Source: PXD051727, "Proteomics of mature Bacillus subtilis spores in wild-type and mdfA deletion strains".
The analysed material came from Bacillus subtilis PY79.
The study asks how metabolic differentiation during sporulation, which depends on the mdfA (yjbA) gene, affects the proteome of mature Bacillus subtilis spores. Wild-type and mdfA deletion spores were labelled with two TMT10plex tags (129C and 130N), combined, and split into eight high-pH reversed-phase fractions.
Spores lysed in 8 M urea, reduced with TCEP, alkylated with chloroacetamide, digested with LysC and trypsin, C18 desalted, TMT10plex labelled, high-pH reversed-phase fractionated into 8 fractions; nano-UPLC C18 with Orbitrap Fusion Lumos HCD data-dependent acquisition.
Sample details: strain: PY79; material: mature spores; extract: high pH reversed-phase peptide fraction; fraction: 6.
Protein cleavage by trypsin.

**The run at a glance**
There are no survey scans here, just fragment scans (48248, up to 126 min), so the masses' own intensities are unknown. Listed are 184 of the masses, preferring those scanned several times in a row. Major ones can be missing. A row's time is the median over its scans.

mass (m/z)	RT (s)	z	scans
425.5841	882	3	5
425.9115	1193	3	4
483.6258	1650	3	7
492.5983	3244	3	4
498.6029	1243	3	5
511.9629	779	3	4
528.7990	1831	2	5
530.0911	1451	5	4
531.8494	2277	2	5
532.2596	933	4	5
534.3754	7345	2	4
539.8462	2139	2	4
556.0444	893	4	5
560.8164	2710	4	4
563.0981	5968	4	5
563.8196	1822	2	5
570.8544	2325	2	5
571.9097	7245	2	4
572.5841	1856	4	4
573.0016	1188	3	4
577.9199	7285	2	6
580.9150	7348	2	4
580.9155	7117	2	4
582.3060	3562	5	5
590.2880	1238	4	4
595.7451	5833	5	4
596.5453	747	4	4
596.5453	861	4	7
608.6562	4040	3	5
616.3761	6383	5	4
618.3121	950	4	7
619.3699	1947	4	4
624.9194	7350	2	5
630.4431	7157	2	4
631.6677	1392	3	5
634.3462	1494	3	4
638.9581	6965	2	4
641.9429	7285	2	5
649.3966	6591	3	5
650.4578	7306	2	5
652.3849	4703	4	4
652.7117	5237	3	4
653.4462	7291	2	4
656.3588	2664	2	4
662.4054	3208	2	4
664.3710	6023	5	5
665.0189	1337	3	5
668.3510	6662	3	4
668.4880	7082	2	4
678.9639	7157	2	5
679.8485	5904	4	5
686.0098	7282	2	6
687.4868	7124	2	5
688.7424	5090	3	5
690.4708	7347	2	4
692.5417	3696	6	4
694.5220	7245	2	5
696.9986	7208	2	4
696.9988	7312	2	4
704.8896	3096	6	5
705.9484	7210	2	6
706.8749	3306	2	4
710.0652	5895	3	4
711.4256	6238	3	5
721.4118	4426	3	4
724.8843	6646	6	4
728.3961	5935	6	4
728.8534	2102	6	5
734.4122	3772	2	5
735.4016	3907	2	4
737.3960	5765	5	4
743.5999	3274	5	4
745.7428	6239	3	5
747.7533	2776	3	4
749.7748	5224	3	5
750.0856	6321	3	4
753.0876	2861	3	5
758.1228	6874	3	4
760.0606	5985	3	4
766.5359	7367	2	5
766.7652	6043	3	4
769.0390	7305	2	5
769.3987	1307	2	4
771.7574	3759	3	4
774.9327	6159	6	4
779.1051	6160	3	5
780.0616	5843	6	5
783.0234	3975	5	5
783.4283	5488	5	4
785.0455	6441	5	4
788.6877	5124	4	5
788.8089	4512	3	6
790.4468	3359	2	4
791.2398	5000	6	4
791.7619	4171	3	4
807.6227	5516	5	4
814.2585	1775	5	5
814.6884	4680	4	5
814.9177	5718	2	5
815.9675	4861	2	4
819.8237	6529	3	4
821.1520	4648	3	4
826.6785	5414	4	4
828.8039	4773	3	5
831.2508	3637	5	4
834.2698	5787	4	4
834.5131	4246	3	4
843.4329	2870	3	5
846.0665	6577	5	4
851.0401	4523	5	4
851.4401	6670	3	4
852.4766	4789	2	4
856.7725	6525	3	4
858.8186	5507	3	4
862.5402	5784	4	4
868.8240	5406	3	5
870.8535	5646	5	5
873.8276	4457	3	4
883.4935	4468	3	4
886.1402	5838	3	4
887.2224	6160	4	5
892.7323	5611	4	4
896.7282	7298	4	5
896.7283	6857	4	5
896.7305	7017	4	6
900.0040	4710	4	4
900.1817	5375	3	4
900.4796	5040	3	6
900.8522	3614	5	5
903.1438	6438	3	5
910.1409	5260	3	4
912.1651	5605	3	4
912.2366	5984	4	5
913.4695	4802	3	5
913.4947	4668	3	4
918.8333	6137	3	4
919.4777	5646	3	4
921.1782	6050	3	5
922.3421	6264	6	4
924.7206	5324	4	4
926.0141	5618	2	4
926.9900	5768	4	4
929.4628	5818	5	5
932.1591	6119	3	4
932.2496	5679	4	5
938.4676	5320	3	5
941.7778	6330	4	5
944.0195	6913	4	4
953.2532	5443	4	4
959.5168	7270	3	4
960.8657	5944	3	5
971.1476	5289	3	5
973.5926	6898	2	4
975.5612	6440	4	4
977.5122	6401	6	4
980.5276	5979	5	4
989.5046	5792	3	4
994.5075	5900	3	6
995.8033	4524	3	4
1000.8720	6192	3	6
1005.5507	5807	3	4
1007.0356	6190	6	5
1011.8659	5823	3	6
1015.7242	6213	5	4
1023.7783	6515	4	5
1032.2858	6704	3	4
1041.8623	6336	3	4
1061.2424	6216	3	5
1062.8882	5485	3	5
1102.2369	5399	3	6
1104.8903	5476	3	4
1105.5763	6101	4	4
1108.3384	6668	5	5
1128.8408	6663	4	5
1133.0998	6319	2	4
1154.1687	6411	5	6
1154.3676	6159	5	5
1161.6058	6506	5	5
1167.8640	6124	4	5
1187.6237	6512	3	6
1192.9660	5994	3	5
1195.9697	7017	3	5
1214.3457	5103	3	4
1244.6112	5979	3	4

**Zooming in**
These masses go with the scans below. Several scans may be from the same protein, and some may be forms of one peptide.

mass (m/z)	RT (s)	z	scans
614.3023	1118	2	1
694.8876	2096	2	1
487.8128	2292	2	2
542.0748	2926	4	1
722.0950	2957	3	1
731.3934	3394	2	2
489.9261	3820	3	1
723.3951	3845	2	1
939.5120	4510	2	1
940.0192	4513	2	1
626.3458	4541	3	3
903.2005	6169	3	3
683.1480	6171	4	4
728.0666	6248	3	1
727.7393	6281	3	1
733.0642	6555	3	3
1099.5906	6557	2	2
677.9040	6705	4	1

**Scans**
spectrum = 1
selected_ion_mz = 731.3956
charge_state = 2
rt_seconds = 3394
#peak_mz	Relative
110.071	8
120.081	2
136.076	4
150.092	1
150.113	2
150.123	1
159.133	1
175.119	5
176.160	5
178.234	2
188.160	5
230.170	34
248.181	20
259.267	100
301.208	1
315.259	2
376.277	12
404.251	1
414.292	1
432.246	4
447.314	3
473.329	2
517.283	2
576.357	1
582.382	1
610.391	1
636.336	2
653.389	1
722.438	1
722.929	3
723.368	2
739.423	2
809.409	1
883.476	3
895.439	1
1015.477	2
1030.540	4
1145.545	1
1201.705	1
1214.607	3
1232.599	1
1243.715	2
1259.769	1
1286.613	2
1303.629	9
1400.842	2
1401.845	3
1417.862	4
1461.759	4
Candidates, best first: {"[+229.1629]-W[+15.9949]FGSYEAK[+229.1629]": "90%"}
Assigned peaks:
imm. F 120.08
imm. Y 136.08
whole tag 230.17
y1 376.28
a1 404.25
b1 432.25
y2 447.31
y3 576.36
b3 636.34
b4 723.37
y4 739.42
y6 883.48
b6 1015.48
y7 1030.54

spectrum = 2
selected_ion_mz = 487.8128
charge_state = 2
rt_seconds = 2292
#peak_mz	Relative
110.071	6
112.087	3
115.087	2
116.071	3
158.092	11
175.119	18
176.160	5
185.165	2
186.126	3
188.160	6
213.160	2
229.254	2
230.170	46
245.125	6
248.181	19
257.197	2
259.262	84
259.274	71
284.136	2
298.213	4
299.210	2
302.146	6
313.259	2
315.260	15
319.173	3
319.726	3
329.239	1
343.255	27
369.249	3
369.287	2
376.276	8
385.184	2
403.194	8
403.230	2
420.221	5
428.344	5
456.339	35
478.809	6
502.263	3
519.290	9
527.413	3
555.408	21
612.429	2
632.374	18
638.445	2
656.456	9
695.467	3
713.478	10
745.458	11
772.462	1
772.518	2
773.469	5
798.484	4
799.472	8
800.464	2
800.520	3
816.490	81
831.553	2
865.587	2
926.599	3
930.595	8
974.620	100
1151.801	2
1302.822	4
Candidates, best first: {"[+229.1629]-LIVTGSR": "99%"}
Assigned peaks:
imm. R-17 112.09
y1-17 158.09
y1 175.12
whole tag 230.17
y2-17 245.13
y3-17 302.15
a1 315.26
y3 319.17
b1 343.26
y4-17 403.19
y4 420.22
a2 428.34
b2 456.34
precursor-18^2 478.81
y5-17 502.26
y5 519.29
a3 527.41
b3 555.41
y6 632.37
b4-18 638.45
b4 656.46
b5-18 695.47
b5 713.48
precursor 974.62

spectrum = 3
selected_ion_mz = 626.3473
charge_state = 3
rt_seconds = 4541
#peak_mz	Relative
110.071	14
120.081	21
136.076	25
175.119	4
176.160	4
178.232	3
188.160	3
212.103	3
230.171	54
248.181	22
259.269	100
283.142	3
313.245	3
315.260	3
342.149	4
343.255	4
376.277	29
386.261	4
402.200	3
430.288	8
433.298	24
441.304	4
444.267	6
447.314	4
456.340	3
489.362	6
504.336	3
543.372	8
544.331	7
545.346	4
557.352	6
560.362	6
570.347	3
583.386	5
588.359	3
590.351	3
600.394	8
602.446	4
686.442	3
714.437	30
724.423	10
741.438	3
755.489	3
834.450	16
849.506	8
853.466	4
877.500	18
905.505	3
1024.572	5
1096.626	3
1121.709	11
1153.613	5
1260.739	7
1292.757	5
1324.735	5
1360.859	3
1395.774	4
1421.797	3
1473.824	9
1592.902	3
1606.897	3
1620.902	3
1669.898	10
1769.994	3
Candidates, best first: {"[+229.1629]-SLIGNYFEYQGK[+229.1629]": "98%"}
Assigned peaks:
imm. F 120.08
imm. Y 136.08
whole tag 230.17
y1 376.28
b2 430.29
y2 433.30
b3 543.37
y3-17 544.33
b4 600.39
a5 686.44
b5 714.44
y4 724.42
a6 849.51
y5 853.47
b6 877.50
b7 1024.57
b8 1153.61

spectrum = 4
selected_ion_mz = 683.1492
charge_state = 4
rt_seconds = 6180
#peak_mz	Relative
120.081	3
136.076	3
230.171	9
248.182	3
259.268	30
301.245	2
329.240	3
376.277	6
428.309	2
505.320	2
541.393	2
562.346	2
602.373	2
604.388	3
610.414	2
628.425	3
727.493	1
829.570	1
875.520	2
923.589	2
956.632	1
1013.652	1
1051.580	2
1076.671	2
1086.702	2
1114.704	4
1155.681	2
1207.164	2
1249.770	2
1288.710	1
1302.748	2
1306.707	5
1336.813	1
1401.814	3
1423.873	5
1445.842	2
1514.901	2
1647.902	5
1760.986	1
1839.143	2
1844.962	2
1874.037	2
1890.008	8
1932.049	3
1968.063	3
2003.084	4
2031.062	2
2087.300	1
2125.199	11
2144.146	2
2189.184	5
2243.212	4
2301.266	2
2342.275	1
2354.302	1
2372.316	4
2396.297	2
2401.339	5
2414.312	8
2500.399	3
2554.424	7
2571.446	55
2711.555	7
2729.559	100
Candidates, best first: {"[+229.1629]-VVISVAGNISDSFIK[+229.1629]DVEK[+229.1629] plus a sodium ion in place of a proton (+21.982 Da), site not determined": "90%"}
Assigned peaks:
imm. F 120.08
whole tag 230.17
a1 301.25
b1 329.24
y1 376.28
b2 428.31
y2 505.32
b3 541.39
y3 604.39
b4-18 610.41
b4 628.43
b5 727.49
y15^2 1051.58
y5 1076.67
b11-18 1288.71
y10 1647.90
y11 1760.99
y13 1932.05
y14 2003.08
y16 2189.18
b18 2354.30
y18 2401.34
precursor 2729.56

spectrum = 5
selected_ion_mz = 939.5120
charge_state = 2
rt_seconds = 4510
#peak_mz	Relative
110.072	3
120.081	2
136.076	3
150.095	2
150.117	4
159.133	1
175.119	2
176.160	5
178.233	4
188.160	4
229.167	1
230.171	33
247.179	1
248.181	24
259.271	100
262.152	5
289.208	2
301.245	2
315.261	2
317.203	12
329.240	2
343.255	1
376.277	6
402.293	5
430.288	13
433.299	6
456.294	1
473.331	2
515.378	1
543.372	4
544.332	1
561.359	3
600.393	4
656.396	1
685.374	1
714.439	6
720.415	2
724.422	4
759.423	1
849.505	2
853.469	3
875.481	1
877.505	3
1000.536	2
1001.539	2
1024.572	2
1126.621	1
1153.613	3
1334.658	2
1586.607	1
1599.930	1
Candidates, best first: {"[+229.1629]-SLIGNYFEYQGK[+229.1629] picked at isotope +1": "99%"}
Assigned peaks:
imm. F 120.08
imm. Y 136.08
whole tag 230.17
a1 289.21
b1 317.20
y1 376.28
a2 402.29
b2 430.29
y2 433.30
a3 515.38
b3 543.37
y3-17 544.33
y3 561.36
b4 600.39
b5 714.44
y4 724.42
a6 849.51
y5 853.47
b6 877.51
y6 1000.54
y6 isotope 1001.54
b7 1024.57
b8 1153.61
y9 1334.66

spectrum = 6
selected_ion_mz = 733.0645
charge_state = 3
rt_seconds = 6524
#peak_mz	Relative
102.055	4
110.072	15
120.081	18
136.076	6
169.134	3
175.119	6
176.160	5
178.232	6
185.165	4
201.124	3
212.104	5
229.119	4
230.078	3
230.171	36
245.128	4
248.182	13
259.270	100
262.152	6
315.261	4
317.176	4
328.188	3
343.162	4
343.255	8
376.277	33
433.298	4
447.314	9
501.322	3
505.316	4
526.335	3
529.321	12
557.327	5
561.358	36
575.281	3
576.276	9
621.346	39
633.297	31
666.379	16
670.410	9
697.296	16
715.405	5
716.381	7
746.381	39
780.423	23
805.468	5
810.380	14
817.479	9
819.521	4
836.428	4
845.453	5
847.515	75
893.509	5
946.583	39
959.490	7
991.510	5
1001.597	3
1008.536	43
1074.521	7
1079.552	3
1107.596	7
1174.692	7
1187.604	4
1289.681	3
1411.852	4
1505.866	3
Candidates, best first: {"[+229.1629]-IYDLIVLN[+0.9840]NVLGGSM[+15.9949]SSR": "90%"}
Assigned peaks:
imm. Y 136.08
y1 175.12
whole tag 230.17
y2-17 245.13
y2 262.15
a1 315.26
internal VLN[+0.9840] 328.19
internal LN[+0.9840]N 343.16
b1 343.26
y6-64 576.28
b3 621.35
y7-64 633.30
y7 697.30
y8-64 746.38
y8 810.38
a5 819.52
y9-64 845.45
b5 847.52
b6 946.58
y10-64 959.49
y11-64 1074.52
b8 1174.69
y12-64 1187.60

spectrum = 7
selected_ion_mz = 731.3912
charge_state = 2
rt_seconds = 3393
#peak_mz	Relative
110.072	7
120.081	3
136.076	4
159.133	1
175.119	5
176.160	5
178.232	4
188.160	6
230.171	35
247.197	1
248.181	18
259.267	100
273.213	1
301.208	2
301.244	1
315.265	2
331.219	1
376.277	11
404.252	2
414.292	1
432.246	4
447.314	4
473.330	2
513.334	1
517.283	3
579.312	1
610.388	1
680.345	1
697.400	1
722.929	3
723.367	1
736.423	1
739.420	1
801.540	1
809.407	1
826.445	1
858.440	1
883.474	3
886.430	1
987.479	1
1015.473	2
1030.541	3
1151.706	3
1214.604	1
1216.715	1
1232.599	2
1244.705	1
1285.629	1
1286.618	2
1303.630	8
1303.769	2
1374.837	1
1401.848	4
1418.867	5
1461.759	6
Candidates, best first: {"[+229.1629]-W[+15.9949]FGSYEAK[+229.1629]": "40%"}
Assigned peaks:
imm. F 120.08
imm. Y 136.08
whole tag 230.17
y1 376.28
a1 404.25
b1 432.25
y2 447.31
b2 579.31
b4 723.37
y4 739.42
y5 826.45
a5 858.44
y6 883.47
b5 886.43
a6 987.48
b6 1015.47
y7 1030.54

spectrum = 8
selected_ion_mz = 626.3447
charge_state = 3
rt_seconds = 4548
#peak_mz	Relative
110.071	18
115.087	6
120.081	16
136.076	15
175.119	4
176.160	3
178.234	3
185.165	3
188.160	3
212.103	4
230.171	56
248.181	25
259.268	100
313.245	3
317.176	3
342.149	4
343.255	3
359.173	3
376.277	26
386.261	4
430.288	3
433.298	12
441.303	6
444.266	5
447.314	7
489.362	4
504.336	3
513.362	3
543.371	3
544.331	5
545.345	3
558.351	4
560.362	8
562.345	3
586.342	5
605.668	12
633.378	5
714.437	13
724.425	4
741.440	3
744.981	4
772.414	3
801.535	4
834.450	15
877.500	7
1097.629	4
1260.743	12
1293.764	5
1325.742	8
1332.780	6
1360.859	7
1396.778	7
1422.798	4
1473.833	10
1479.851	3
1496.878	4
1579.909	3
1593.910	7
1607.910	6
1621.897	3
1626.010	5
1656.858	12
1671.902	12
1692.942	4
The same precursor as scan 3 and at about the same time. Recurring here: that scan's b2, b3, b5, b6, y1, y2 and y4.
Candidates, best first: {"[+229.1629]-SLIGNYFEYQGK[+229.1629]": "98%"}
Assigned peaks:
imm. F 120.08
imm. Y 136.08
whole tag 230.17
y1 376.28
b2 430.29
y2 433.30
b3 543.37
y3-17 544.33
b5 714.44
y4 724.43
b6 877.50

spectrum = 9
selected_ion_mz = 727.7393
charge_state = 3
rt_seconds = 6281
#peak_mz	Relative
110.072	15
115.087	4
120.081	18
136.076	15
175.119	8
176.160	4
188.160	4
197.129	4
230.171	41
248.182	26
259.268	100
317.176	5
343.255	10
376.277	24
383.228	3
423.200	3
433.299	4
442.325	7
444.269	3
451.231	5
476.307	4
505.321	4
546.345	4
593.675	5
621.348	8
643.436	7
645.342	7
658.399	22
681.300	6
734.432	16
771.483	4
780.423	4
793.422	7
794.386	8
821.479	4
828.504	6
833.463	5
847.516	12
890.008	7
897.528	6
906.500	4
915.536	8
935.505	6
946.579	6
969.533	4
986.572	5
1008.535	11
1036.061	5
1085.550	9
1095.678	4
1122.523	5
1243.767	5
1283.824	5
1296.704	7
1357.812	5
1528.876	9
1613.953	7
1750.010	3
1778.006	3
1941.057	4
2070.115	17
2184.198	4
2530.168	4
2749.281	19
Candidates, best first: {"[+229.1629]-IYDLIVLNNVLGGSMSSR picked at isotope +1": "80%", "[+229.1629]-IYDLIVLN[+0.9840]NVLGGSMSSR": "10%", "[+229.1629]-IYDLIVLNN[+0.9840]VLGGSMSSR": "5%"}
The extra dalton could be deamidation or an isotope peak.
Assigned peaks (top candidate):
imm. Y 136.08
y1 175.12
whole tag 230.17
b1 343.26
b3 621.35
y7 681.30
b4 734.43
y8 794.39
b5 847.52
b6 946.58
b13 1613.95

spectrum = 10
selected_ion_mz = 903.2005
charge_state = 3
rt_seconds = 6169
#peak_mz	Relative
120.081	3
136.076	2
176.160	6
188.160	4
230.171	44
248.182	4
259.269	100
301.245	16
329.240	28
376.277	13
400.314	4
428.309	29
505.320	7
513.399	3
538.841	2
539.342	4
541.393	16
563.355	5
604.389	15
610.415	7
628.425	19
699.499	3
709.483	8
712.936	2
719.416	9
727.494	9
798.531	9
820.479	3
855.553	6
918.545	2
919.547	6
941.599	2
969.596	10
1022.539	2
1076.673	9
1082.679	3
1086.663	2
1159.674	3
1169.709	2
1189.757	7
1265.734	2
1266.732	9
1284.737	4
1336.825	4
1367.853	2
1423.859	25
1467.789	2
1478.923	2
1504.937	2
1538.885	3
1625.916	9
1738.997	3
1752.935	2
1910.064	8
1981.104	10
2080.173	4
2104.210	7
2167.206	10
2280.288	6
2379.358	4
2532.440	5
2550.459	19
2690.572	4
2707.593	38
Compared with scan 4, the neutral mass is about 21.99 Da lighter. Shared peaks include that scan's b2, b3, b4, b5, y1, y2, y3 and y5. Moved by the same mass: scan 4's y10 to 1625.92, y11 to 1739.00, y13 to 1910.06, y14 to 1981.10, y16 to 2167.21.
Candidates, best first: {"[+229.1629]-VVISVAGNISDSFIK[+229.1629]DVEK[+229.1629]": "99%"}
Assigned peaks:
imm. F 120.08
whole tag 230.17
a1 301.25
b1 329.24
y1 376.28
a2 400.31
b2 428.31
y2 505.32
a3 513.40
y5^2 538.84
b3 541.39
y3 604.39
b4-18 610.42
b4 628.43
a5 699.50
b5-18 709.48
y4 719.42
b5 727.49
b6 798.53
b7 855.55
a8 941.60
b8 969.60
y5 1076.67
b9 1082.68
b10 1169.71
y6 1189.76
b11-18 1266.73
b11 1284.74
y7 1336.83
y8 1423.86
y9 1538.89
y10 1625.92
y11 1739.00
y13 1910.06
y14 1981.10
y15 2080.17
b16 2104.21
y16 2167.21
y17 2280.29
y18 2379.36
precursor 2707.59

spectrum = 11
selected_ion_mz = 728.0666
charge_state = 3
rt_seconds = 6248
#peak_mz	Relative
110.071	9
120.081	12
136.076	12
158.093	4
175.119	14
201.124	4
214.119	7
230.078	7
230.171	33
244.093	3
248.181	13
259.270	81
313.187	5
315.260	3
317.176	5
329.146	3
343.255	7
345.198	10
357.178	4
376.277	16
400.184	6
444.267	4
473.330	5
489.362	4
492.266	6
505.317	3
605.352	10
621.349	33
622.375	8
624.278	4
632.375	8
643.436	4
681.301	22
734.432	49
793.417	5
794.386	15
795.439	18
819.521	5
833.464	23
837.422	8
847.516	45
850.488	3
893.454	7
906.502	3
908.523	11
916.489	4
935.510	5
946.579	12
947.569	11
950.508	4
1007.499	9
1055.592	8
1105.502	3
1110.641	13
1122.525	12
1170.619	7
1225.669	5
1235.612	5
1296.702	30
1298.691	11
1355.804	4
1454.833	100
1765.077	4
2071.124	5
Candidates, best first: {"[+229.1629]-IYDLIVLN[+0.9840]NVLGGSMSSR picked at isotope +1": "85%"}
Assigned peaks:
imm. Y 136.08
y1-17 158.09
y1 175.12
whole tag 230.17
a1 315.26
internal N[+0.9840]NV 329.15
b1 343.26
b3 621.35
y6 624.28
y7 681.30
b4 734.43
y8 794.39
a5 819.52
b5 847.52
y9 893.45
b6 946.58
y10 1007.50
y11-17 1105.50
y11 1122.53
y12 1235.61

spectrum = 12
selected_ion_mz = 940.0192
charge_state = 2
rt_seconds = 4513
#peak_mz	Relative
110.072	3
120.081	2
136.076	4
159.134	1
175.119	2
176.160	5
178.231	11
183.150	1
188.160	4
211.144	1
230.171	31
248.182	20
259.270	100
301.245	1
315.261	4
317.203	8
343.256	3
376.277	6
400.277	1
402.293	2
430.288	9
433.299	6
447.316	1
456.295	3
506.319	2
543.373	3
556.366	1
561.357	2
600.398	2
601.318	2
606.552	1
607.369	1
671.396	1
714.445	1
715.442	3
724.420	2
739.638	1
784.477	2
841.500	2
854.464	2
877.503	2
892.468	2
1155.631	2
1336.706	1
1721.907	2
Candidates, best first: {"[+229.1629]-SLIGNYFEYQGK[+229.1629] picked at isotope +2": "99%"}
Assigned peaks:
imm. F 120.08
imm. Y 136.08
whole tag 230.17
b1 317.20
y1 376.28
a2 402.29
b2 430.29
y2 433.30
b3 543.37
y3 561.36
b4 600.40
b5 714.45
b5 isotope 715.44
y4 724.42
b6 877.50

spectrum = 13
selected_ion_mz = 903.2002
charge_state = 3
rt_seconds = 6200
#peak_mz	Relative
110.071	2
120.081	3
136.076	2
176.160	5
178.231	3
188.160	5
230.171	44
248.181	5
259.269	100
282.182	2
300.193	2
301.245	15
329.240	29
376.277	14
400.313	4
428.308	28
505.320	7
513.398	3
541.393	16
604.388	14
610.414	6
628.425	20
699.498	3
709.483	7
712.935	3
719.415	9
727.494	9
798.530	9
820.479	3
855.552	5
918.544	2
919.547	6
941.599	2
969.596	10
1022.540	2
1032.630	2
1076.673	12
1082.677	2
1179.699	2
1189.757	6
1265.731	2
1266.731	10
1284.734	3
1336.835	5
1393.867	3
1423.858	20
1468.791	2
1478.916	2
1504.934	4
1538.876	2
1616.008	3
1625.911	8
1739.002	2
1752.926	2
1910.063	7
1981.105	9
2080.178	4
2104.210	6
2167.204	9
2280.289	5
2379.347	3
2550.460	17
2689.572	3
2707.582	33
Same precursor as scan 10. Shared peaks include that scan's y10, y11, y13, y14, y15, y16, y17 and y18.
Candidates, best first: {"[+229.1629]-VVISVAGNISDSFIK[+229.1629]DVEK[+229.1629]": "99%"}
Assigned peaks:
imm. F 120.08
whole tag 230.17
internal VIS-18 282.18
internal VIS 300.19
a1 301.25
b1 329.24
y1 376.28
a2 400.31
b2 428.31
y2 505.32
a3 513.40
b3 541.39
y3 604.39
b4-18 610.41
b4 628.43
a5 699.50
b5-18 709.48
y4 719.42
b5 727.49
b6 798.53
b7 855.55
a8 941.60
b8 969.60
y5 1076.67
b9 1082.68
y6 1189.76
b11-18 1266.73
b11 1284.73
y7 1336.84
y8 1423.86
y9 1538.88
y10 1625.91
y11 1739.00
y13 1910.06
y14 1981.11
y15 2080.18
b16 2104.21
y16 2167.20
y17 2280.29
y18 2379.35
precursor 2707.58

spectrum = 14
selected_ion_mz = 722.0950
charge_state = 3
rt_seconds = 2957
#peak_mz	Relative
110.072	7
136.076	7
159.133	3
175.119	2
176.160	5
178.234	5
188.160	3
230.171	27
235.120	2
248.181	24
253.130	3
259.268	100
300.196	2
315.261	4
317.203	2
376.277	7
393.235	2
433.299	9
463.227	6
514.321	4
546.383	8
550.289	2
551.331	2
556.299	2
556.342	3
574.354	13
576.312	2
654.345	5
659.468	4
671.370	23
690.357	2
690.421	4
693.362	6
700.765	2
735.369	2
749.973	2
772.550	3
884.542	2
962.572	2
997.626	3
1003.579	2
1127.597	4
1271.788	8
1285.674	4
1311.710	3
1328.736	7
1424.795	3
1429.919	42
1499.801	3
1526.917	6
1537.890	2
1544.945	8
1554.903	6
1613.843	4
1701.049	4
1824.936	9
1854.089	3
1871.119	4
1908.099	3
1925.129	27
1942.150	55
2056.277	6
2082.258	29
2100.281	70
Candidates, best first: {"[+229.1629]-M[+15.9949]SRN[+0.9840]GK[+229.1629]NELLLGK[+229.1629]": "98%"}
Assigned peaks:
whole tag 230.17
y1 376.28
y2 433.30
y3 546.38
b3-64 556.34
y4 659.47
b4-64 671.37
precursor-64^3 700.77
b4 735.37
y5 772.55
y7-18 997.63
b8-64 1328.74
y9 1429.92
y10 1544.95
b10-64 1554.90
y11 1701.05

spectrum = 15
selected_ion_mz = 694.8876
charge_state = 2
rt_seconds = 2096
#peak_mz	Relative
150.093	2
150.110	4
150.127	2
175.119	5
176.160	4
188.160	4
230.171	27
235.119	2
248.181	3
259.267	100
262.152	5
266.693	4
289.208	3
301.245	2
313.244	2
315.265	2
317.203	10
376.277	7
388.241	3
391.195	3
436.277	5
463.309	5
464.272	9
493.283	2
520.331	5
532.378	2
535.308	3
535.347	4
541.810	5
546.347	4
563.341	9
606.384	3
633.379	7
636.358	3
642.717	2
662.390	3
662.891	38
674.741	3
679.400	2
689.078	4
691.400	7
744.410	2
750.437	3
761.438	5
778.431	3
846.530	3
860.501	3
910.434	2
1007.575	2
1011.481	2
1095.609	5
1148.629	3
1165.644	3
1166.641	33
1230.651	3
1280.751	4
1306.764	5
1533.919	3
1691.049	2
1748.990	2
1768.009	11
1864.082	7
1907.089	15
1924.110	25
Candidates, best first: {"[+229.1629]-SFVQSM[+15.9949]SK[+229.1629] picked at isotope +1": "90%"}
Assigned peaks:
whole tag 230.17
a1 289.21
b1 317.20
y1 376.28
a2 436.28
y2 463.31
b2 464.27
a3 535.35
y3-64 546.35
b3 563.34
y4-64 633.38
precursor-64^2 662.39
precursor-64^2 isotope 662.89
b4 691.40
a5 750.44
y5-64 761.44
b5 778.43
y6-64 860.50
y7-64 1007.58

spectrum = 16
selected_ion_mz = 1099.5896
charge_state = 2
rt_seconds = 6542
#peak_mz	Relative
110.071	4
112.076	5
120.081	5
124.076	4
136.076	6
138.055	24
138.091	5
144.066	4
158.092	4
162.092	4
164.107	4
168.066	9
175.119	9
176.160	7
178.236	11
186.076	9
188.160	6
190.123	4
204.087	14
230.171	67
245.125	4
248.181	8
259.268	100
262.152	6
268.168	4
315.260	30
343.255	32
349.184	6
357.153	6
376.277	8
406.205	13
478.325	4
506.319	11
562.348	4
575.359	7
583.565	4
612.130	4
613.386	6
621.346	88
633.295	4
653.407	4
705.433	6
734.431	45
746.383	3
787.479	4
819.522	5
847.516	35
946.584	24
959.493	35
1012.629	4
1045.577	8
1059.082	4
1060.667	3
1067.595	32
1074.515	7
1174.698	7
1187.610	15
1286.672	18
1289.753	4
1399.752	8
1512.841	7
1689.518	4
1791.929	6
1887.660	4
Candidates, best first: {"[+229.1629]-IYDLIVLN[+0.9840]NVLGGSM[+15.9949]SSR picked at isotope +1": "85%"}
Assigned peaks:
imm. Y 136.08
y1-17 158.09
y1 175.12
whole tag 230.17
y2-17 245.13
y2 262.15
a1 315.26
b1 343.26
y3 349.18
a2 478.33
b2 506.32
b3 621.35
y7-64 633.30
b4 734.43
y8-64 746.38
a5 819.52
b5 847.52
b6 946.58
y10-64 959.49
y11-64 1074.52
b8 1174.70
y12-64 1187.61
y13-64 1286.67
y14-64 1399.75
y15-64 1512.84

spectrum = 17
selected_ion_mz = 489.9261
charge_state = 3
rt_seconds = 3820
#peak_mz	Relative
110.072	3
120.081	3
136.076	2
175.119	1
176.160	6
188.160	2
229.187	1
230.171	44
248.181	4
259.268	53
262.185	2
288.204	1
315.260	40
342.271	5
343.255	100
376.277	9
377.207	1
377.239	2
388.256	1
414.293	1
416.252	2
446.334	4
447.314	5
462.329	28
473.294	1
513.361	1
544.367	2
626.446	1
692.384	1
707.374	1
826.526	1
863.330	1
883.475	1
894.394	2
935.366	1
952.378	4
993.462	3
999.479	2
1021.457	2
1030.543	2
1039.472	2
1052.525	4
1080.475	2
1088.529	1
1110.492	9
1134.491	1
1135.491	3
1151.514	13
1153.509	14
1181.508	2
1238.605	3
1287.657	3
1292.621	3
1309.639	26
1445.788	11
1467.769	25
Candidates, best first: {"[+229.1629]-WFGSYEAK[+229.1629] and a sodium ion in place of a proton (+21.982 Da), position not fixed by the fragments": "40%"}
Assigned peaks:
imm. F 120.08
imm. Y 136.08
whole tag 230.17
y1 376.28
a1 388.26
b1 416.25
y2 447.31
b4 707.37
a6 993.46
b6 1021.46
y7 1052.53
precursor 1467.77

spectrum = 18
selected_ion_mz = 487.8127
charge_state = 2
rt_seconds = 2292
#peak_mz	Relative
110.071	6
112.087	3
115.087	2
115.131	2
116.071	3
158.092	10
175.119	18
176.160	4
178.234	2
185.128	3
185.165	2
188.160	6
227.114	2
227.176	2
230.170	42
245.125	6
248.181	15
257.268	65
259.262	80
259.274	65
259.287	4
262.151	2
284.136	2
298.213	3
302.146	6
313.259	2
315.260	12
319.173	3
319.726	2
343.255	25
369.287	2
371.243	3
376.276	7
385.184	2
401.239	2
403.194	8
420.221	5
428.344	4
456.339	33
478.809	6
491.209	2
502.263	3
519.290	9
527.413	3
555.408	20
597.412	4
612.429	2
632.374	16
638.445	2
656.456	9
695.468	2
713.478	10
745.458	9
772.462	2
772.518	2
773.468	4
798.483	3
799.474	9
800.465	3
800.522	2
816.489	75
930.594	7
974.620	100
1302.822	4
The same precursor as scan 2 and at about the same time. The peaks in common include that scan's b3, b4, b5, y1, y3, y4, y5 and y6.
Candidates, best first: {"[+229.1629]-LIVTGSR": "99%"}
Assigned peaks:
imm. R-17 112.09
y1-17 158.09
y1 175.12
whole tag 230.17
y2-17 245.13
y2 262.15
y3-17 302.15
a1 315.26
y3 319.17
b1 343.26
y4-17 403.19
y4 420.22
a2 428.34
b2 456.34
precursor-18^2 478.81
y5-17 502.26
y5 519.29
a3 527.41
b3 555.41
y6 632.37
b4-18 638.45
b4 656.46
b5-18 695.47
b5 713.48
precursor 974.62

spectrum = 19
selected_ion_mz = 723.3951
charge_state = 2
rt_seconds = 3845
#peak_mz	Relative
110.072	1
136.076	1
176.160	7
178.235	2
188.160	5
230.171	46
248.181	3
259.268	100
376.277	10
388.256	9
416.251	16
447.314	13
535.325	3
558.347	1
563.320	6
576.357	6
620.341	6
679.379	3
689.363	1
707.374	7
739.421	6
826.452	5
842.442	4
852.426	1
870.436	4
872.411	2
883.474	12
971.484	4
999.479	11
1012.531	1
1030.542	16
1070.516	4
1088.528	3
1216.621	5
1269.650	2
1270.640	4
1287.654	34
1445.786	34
Relative to scan 1, the neutral mass is about 16.00 Da lighter. Recurring here: scan 1's y1, y2, y3, y4, y6 and y7. Shifted by that mass: scan 1's b1 to 416.25, b3 to 620.34, b4 to 707.37, b6 to 999.48.
Candidates, best first: {"[+229.1629]-WFGSYEAK[+229.1629]": "99%"}
Assigned peaks:
imm. Y 136.08
whole tag 230.17
y1 376.28
a1 388.26
b1 416.25
y2 447.31
a2 535.33
y3-18 558.35
b2 563.32
y3 576.36
b3 620.34
a4 679.38
b4-18 689.36
b4 707.37
y4 739.42
y5 826.45
a5 842.44
b5-18 852.43
b5 870.44
y6 883.47
a6 971.48
b6 999.48
y7-18 1012.53
y7 1030.54
b7 1070.52
precursor 1445.79

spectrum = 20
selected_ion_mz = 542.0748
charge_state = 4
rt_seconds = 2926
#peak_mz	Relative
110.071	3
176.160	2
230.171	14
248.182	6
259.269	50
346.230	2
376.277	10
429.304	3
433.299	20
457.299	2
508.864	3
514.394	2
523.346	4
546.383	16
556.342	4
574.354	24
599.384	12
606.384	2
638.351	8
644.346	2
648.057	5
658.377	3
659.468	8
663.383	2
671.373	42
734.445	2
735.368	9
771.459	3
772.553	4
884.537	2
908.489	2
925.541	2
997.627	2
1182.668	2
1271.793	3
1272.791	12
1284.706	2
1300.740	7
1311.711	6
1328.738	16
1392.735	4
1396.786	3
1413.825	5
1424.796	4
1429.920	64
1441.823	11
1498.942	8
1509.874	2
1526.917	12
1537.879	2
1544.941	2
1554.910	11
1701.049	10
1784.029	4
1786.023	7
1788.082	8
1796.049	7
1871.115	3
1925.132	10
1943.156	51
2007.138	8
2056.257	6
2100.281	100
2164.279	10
Candidates, best first: {"[+229.1629]-M[+15.9949]SRN[+0.9840]GK[+229.1629]NELLLGK[+229.1629] picked at isotope +1": "90%"}
Assigned peaks:
whole tag 230.17
y1 376.28
y2 433.30
y3 546.38
b3-64 556.34
internal GK[+229.1629]NE 658.38
y4 659.47
b4-64 671.37
b4 735.37
y5 772.55
y7-18 997.63
b8-64 1328.74
b8 1392.74
y9 1429.92
b9-64 1441.82
y10 1544.94
b10-64 1554.91
y11 1701.05
y12 1788.08
precursor 2164.28

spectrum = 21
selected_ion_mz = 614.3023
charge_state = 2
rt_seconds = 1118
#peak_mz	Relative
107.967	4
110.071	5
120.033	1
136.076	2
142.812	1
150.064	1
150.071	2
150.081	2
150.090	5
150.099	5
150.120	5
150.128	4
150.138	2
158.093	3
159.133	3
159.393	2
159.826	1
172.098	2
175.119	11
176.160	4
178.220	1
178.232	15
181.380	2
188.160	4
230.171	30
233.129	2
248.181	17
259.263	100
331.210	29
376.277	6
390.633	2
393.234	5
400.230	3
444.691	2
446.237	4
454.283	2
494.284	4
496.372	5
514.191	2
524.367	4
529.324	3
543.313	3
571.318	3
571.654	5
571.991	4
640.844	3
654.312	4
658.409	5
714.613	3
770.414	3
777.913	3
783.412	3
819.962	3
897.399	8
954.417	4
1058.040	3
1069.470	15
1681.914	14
Candidates, best first: {"[+229.1629]-YTC[+57.0215]QN[+0.9840]GVR": "99%"}
Assigned peaks:
imm. Y 136.08
y1-17 158.09
y1 175.12
whole tag 230.17
y3 331.21
b1 393.23
y4 446.24
b2 494.28
b3 654.31
b5 897.40
b6 954.42

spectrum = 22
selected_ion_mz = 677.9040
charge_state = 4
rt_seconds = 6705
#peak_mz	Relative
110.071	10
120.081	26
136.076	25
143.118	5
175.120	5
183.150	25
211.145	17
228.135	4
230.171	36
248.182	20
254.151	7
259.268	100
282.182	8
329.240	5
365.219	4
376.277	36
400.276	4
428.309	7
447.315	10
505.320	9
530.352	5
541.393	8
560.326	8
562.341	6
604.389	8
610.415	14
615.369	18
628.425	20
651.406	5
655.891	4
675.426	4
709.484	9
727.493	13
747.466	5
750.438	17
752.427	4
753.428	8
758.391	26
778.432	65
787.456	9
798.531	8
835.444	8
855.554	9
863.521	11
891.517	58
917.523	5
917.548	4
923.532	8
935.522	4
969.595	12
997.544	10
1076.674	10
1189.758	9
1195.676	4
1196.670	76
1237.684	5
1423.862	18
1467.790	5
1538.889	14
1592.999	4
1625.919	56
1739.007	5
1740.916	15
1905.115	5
Candidates, best first: {"[+229.1629]-VVISVAGNISDSFIK[+229.1629]DVEK[+229.1629] picked at isotope +1": "99%"}
Assigned peaks:
imm. F 120.08
internal VAG 228.14
whole tag 230.17
b1 329.24
y1 376.28
b2 428.31
y2 505.32
b3 541.39
y3 604.39
b4-18 610.42
b4 628.43
b5-18 709.48
b5 727.49
b6 798.53
b7 855.55
b8 969.60
y5 1076.67
y6 1189.76
y8 1423.86
y9 1538.89
y10 1625.92
y11 1739.01

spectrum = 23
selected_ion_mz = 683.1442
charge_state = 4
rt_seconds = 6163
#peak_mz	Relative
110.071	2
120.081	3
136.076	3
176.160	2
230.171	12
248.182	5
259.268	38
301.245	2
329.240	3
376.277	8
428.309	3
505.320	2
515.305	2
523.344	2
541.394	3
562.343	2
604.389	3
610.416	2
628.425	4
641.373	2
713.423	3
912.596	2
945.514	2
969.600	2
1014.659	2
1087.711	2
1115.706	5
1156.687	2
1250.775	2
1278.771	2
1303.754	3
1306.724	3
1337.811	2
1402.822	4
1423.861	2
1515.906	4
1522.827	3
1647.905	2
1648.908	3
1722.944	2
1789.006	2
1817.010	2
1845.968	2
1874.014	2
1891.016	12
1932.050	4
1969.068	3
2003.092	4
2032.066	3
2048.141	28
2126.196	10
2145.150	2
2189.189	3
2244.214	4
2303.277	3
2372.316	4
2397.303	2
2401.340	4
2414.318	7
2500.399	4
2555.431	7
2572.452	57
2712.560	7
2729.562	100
The same precursor as scan 4 and at about the same time. The peaks in common include that scan's y1, y2, y3, y10, y13, y14, y16 and y18.
Candidates, best first: {"[+229.1629]-VVISVAGNISDSFIK[+229.1629]DVEK[+229.1629] + a sodium ion in place of a proton (+21.982 Da) (site open)": "90%"}
Assigned peaks:
imm. F 120.08
whole tag 230.17
a1 301.25
b1 329.24
y1 376.28
b2 428.31
y2 505.32
b3 541.39
y3 604.39
b4-18 610.42
b4 628.43
b8 969.60
b11 1306.72
y8 1423.86
b13-18 1522.83
y10 1647.91
y10 isotope 1648.91
y13 1932.05
y14 2003.09
b16 2126.20
y16 2189.19
y18 2401.34
precursor 2729.56

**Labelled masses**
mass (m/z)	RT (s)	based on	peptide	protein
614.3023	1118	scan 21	[+229.1629]-YTC[+57.0215]QN[+0.9840]GVR	ymxG
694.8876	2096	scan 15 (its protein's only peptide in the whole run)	[+229.1629]-SFVQSM[+15.9949]SK[+229.1629] picked at isotope +1	cpaA (rests on one peptide)
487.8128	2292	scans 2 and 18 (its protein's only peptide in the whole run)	[+229.1629]-LIVTGSR	cpaA (rests on one peptide)
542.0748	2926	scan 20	[+229.1629]-M[+15.9949]SRN[+0.9840]GK[+229.1629]NELLLGK[+229.1629] picked at isotope +1	ymxG
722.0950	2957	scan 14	[+229.1629]-M[+15.9949]SRN[+0.9840]GK[+229.1629]NELLLGK[+229.1629]	ymxG
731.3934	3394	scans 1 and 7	[+229.1629]-W[+15.9949]FGSYEAK[+229.1629]	ymxG
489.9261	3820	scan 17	[+229.1629]-WFGSYEAK[+229.1629] with a sodium ion in place of a proton (+21.982 Da); the site is not settled (only a guess)	ymxG, if the peptide is right
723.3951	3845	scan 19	[+229.1629]-WFGSYEAK[+229.1629]	ymxG
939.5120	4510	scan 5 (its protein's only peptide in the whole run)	[+229.1629]-SLIGNYFEYQGK[+229.1629] picked at isotope +1	trhP2 (rests on one peptide)
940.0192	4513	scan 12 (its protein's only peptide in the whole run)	[+229.1629]-SLIGNYFEYQGK[+229.1629] picked at isotope +2	trhP2 (rests on one peptide)
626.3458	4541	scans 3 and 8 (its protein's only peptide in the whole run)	[+229.1629]-SLIGNYFEYQGK[+229.1629]	trhP2 (rests on one peptide)
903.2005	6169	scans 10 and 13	[+229.1629]-VVISVAGNISDSFIK[+229.1629]DVEK[+229.1629]	ymxG
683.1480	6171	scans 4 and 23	[+229.1629]-VVISVAGNISDSFIK[+229.1629]DVEK[+229.1629], carrying a sodium ion in place of a proton (+21.982 Da) at an undetermined site	ymxG
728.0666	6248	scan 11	[+229.1629]-IYDLIVLN[+0.9840]NVLGGSMSSR picked at isotope +1	ymxG
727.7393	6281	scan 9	[+229.1629]-IYDLIVLNNVLGGSMSSR picked at isotope +1 (uncertain)	ymxG
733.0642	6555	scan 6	[+229.1629]-IYDLIVLN[+0.9840]NVLGGSM[+15.9949]SSR	ymxG
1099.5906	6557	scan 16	[+229.1629]-IYDLIVLN[+0.9840]NVLGGSM[+15.9949]SSR picked at isotope +1	ymxG
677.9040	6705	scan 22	[+229.1629]-VVISVAGNISDSFIK[+229.1629]DVEK[+229.1629] picked at isotope +1	ymxG

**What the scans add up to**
- Scans 1, 4, 6, 9, 10, 11, 13, 14, 16, 19, 20, 21, 22 and 23: 5 peptides of Uncharacterized zinc protease YmxG (ymxG, Q04805). These scans cover residues 5-12, 184-210, 251-268 and 353-365 of its 409 residues. Scans 7 and 17 may belong here too.
- Scans 2, 15 and 18: 2 peptides of Putative Na(+)/H(+) antiporter YjbQ (cpaA, O31615). These scans cover residues 217-224 and 596-602 of its 614 residues.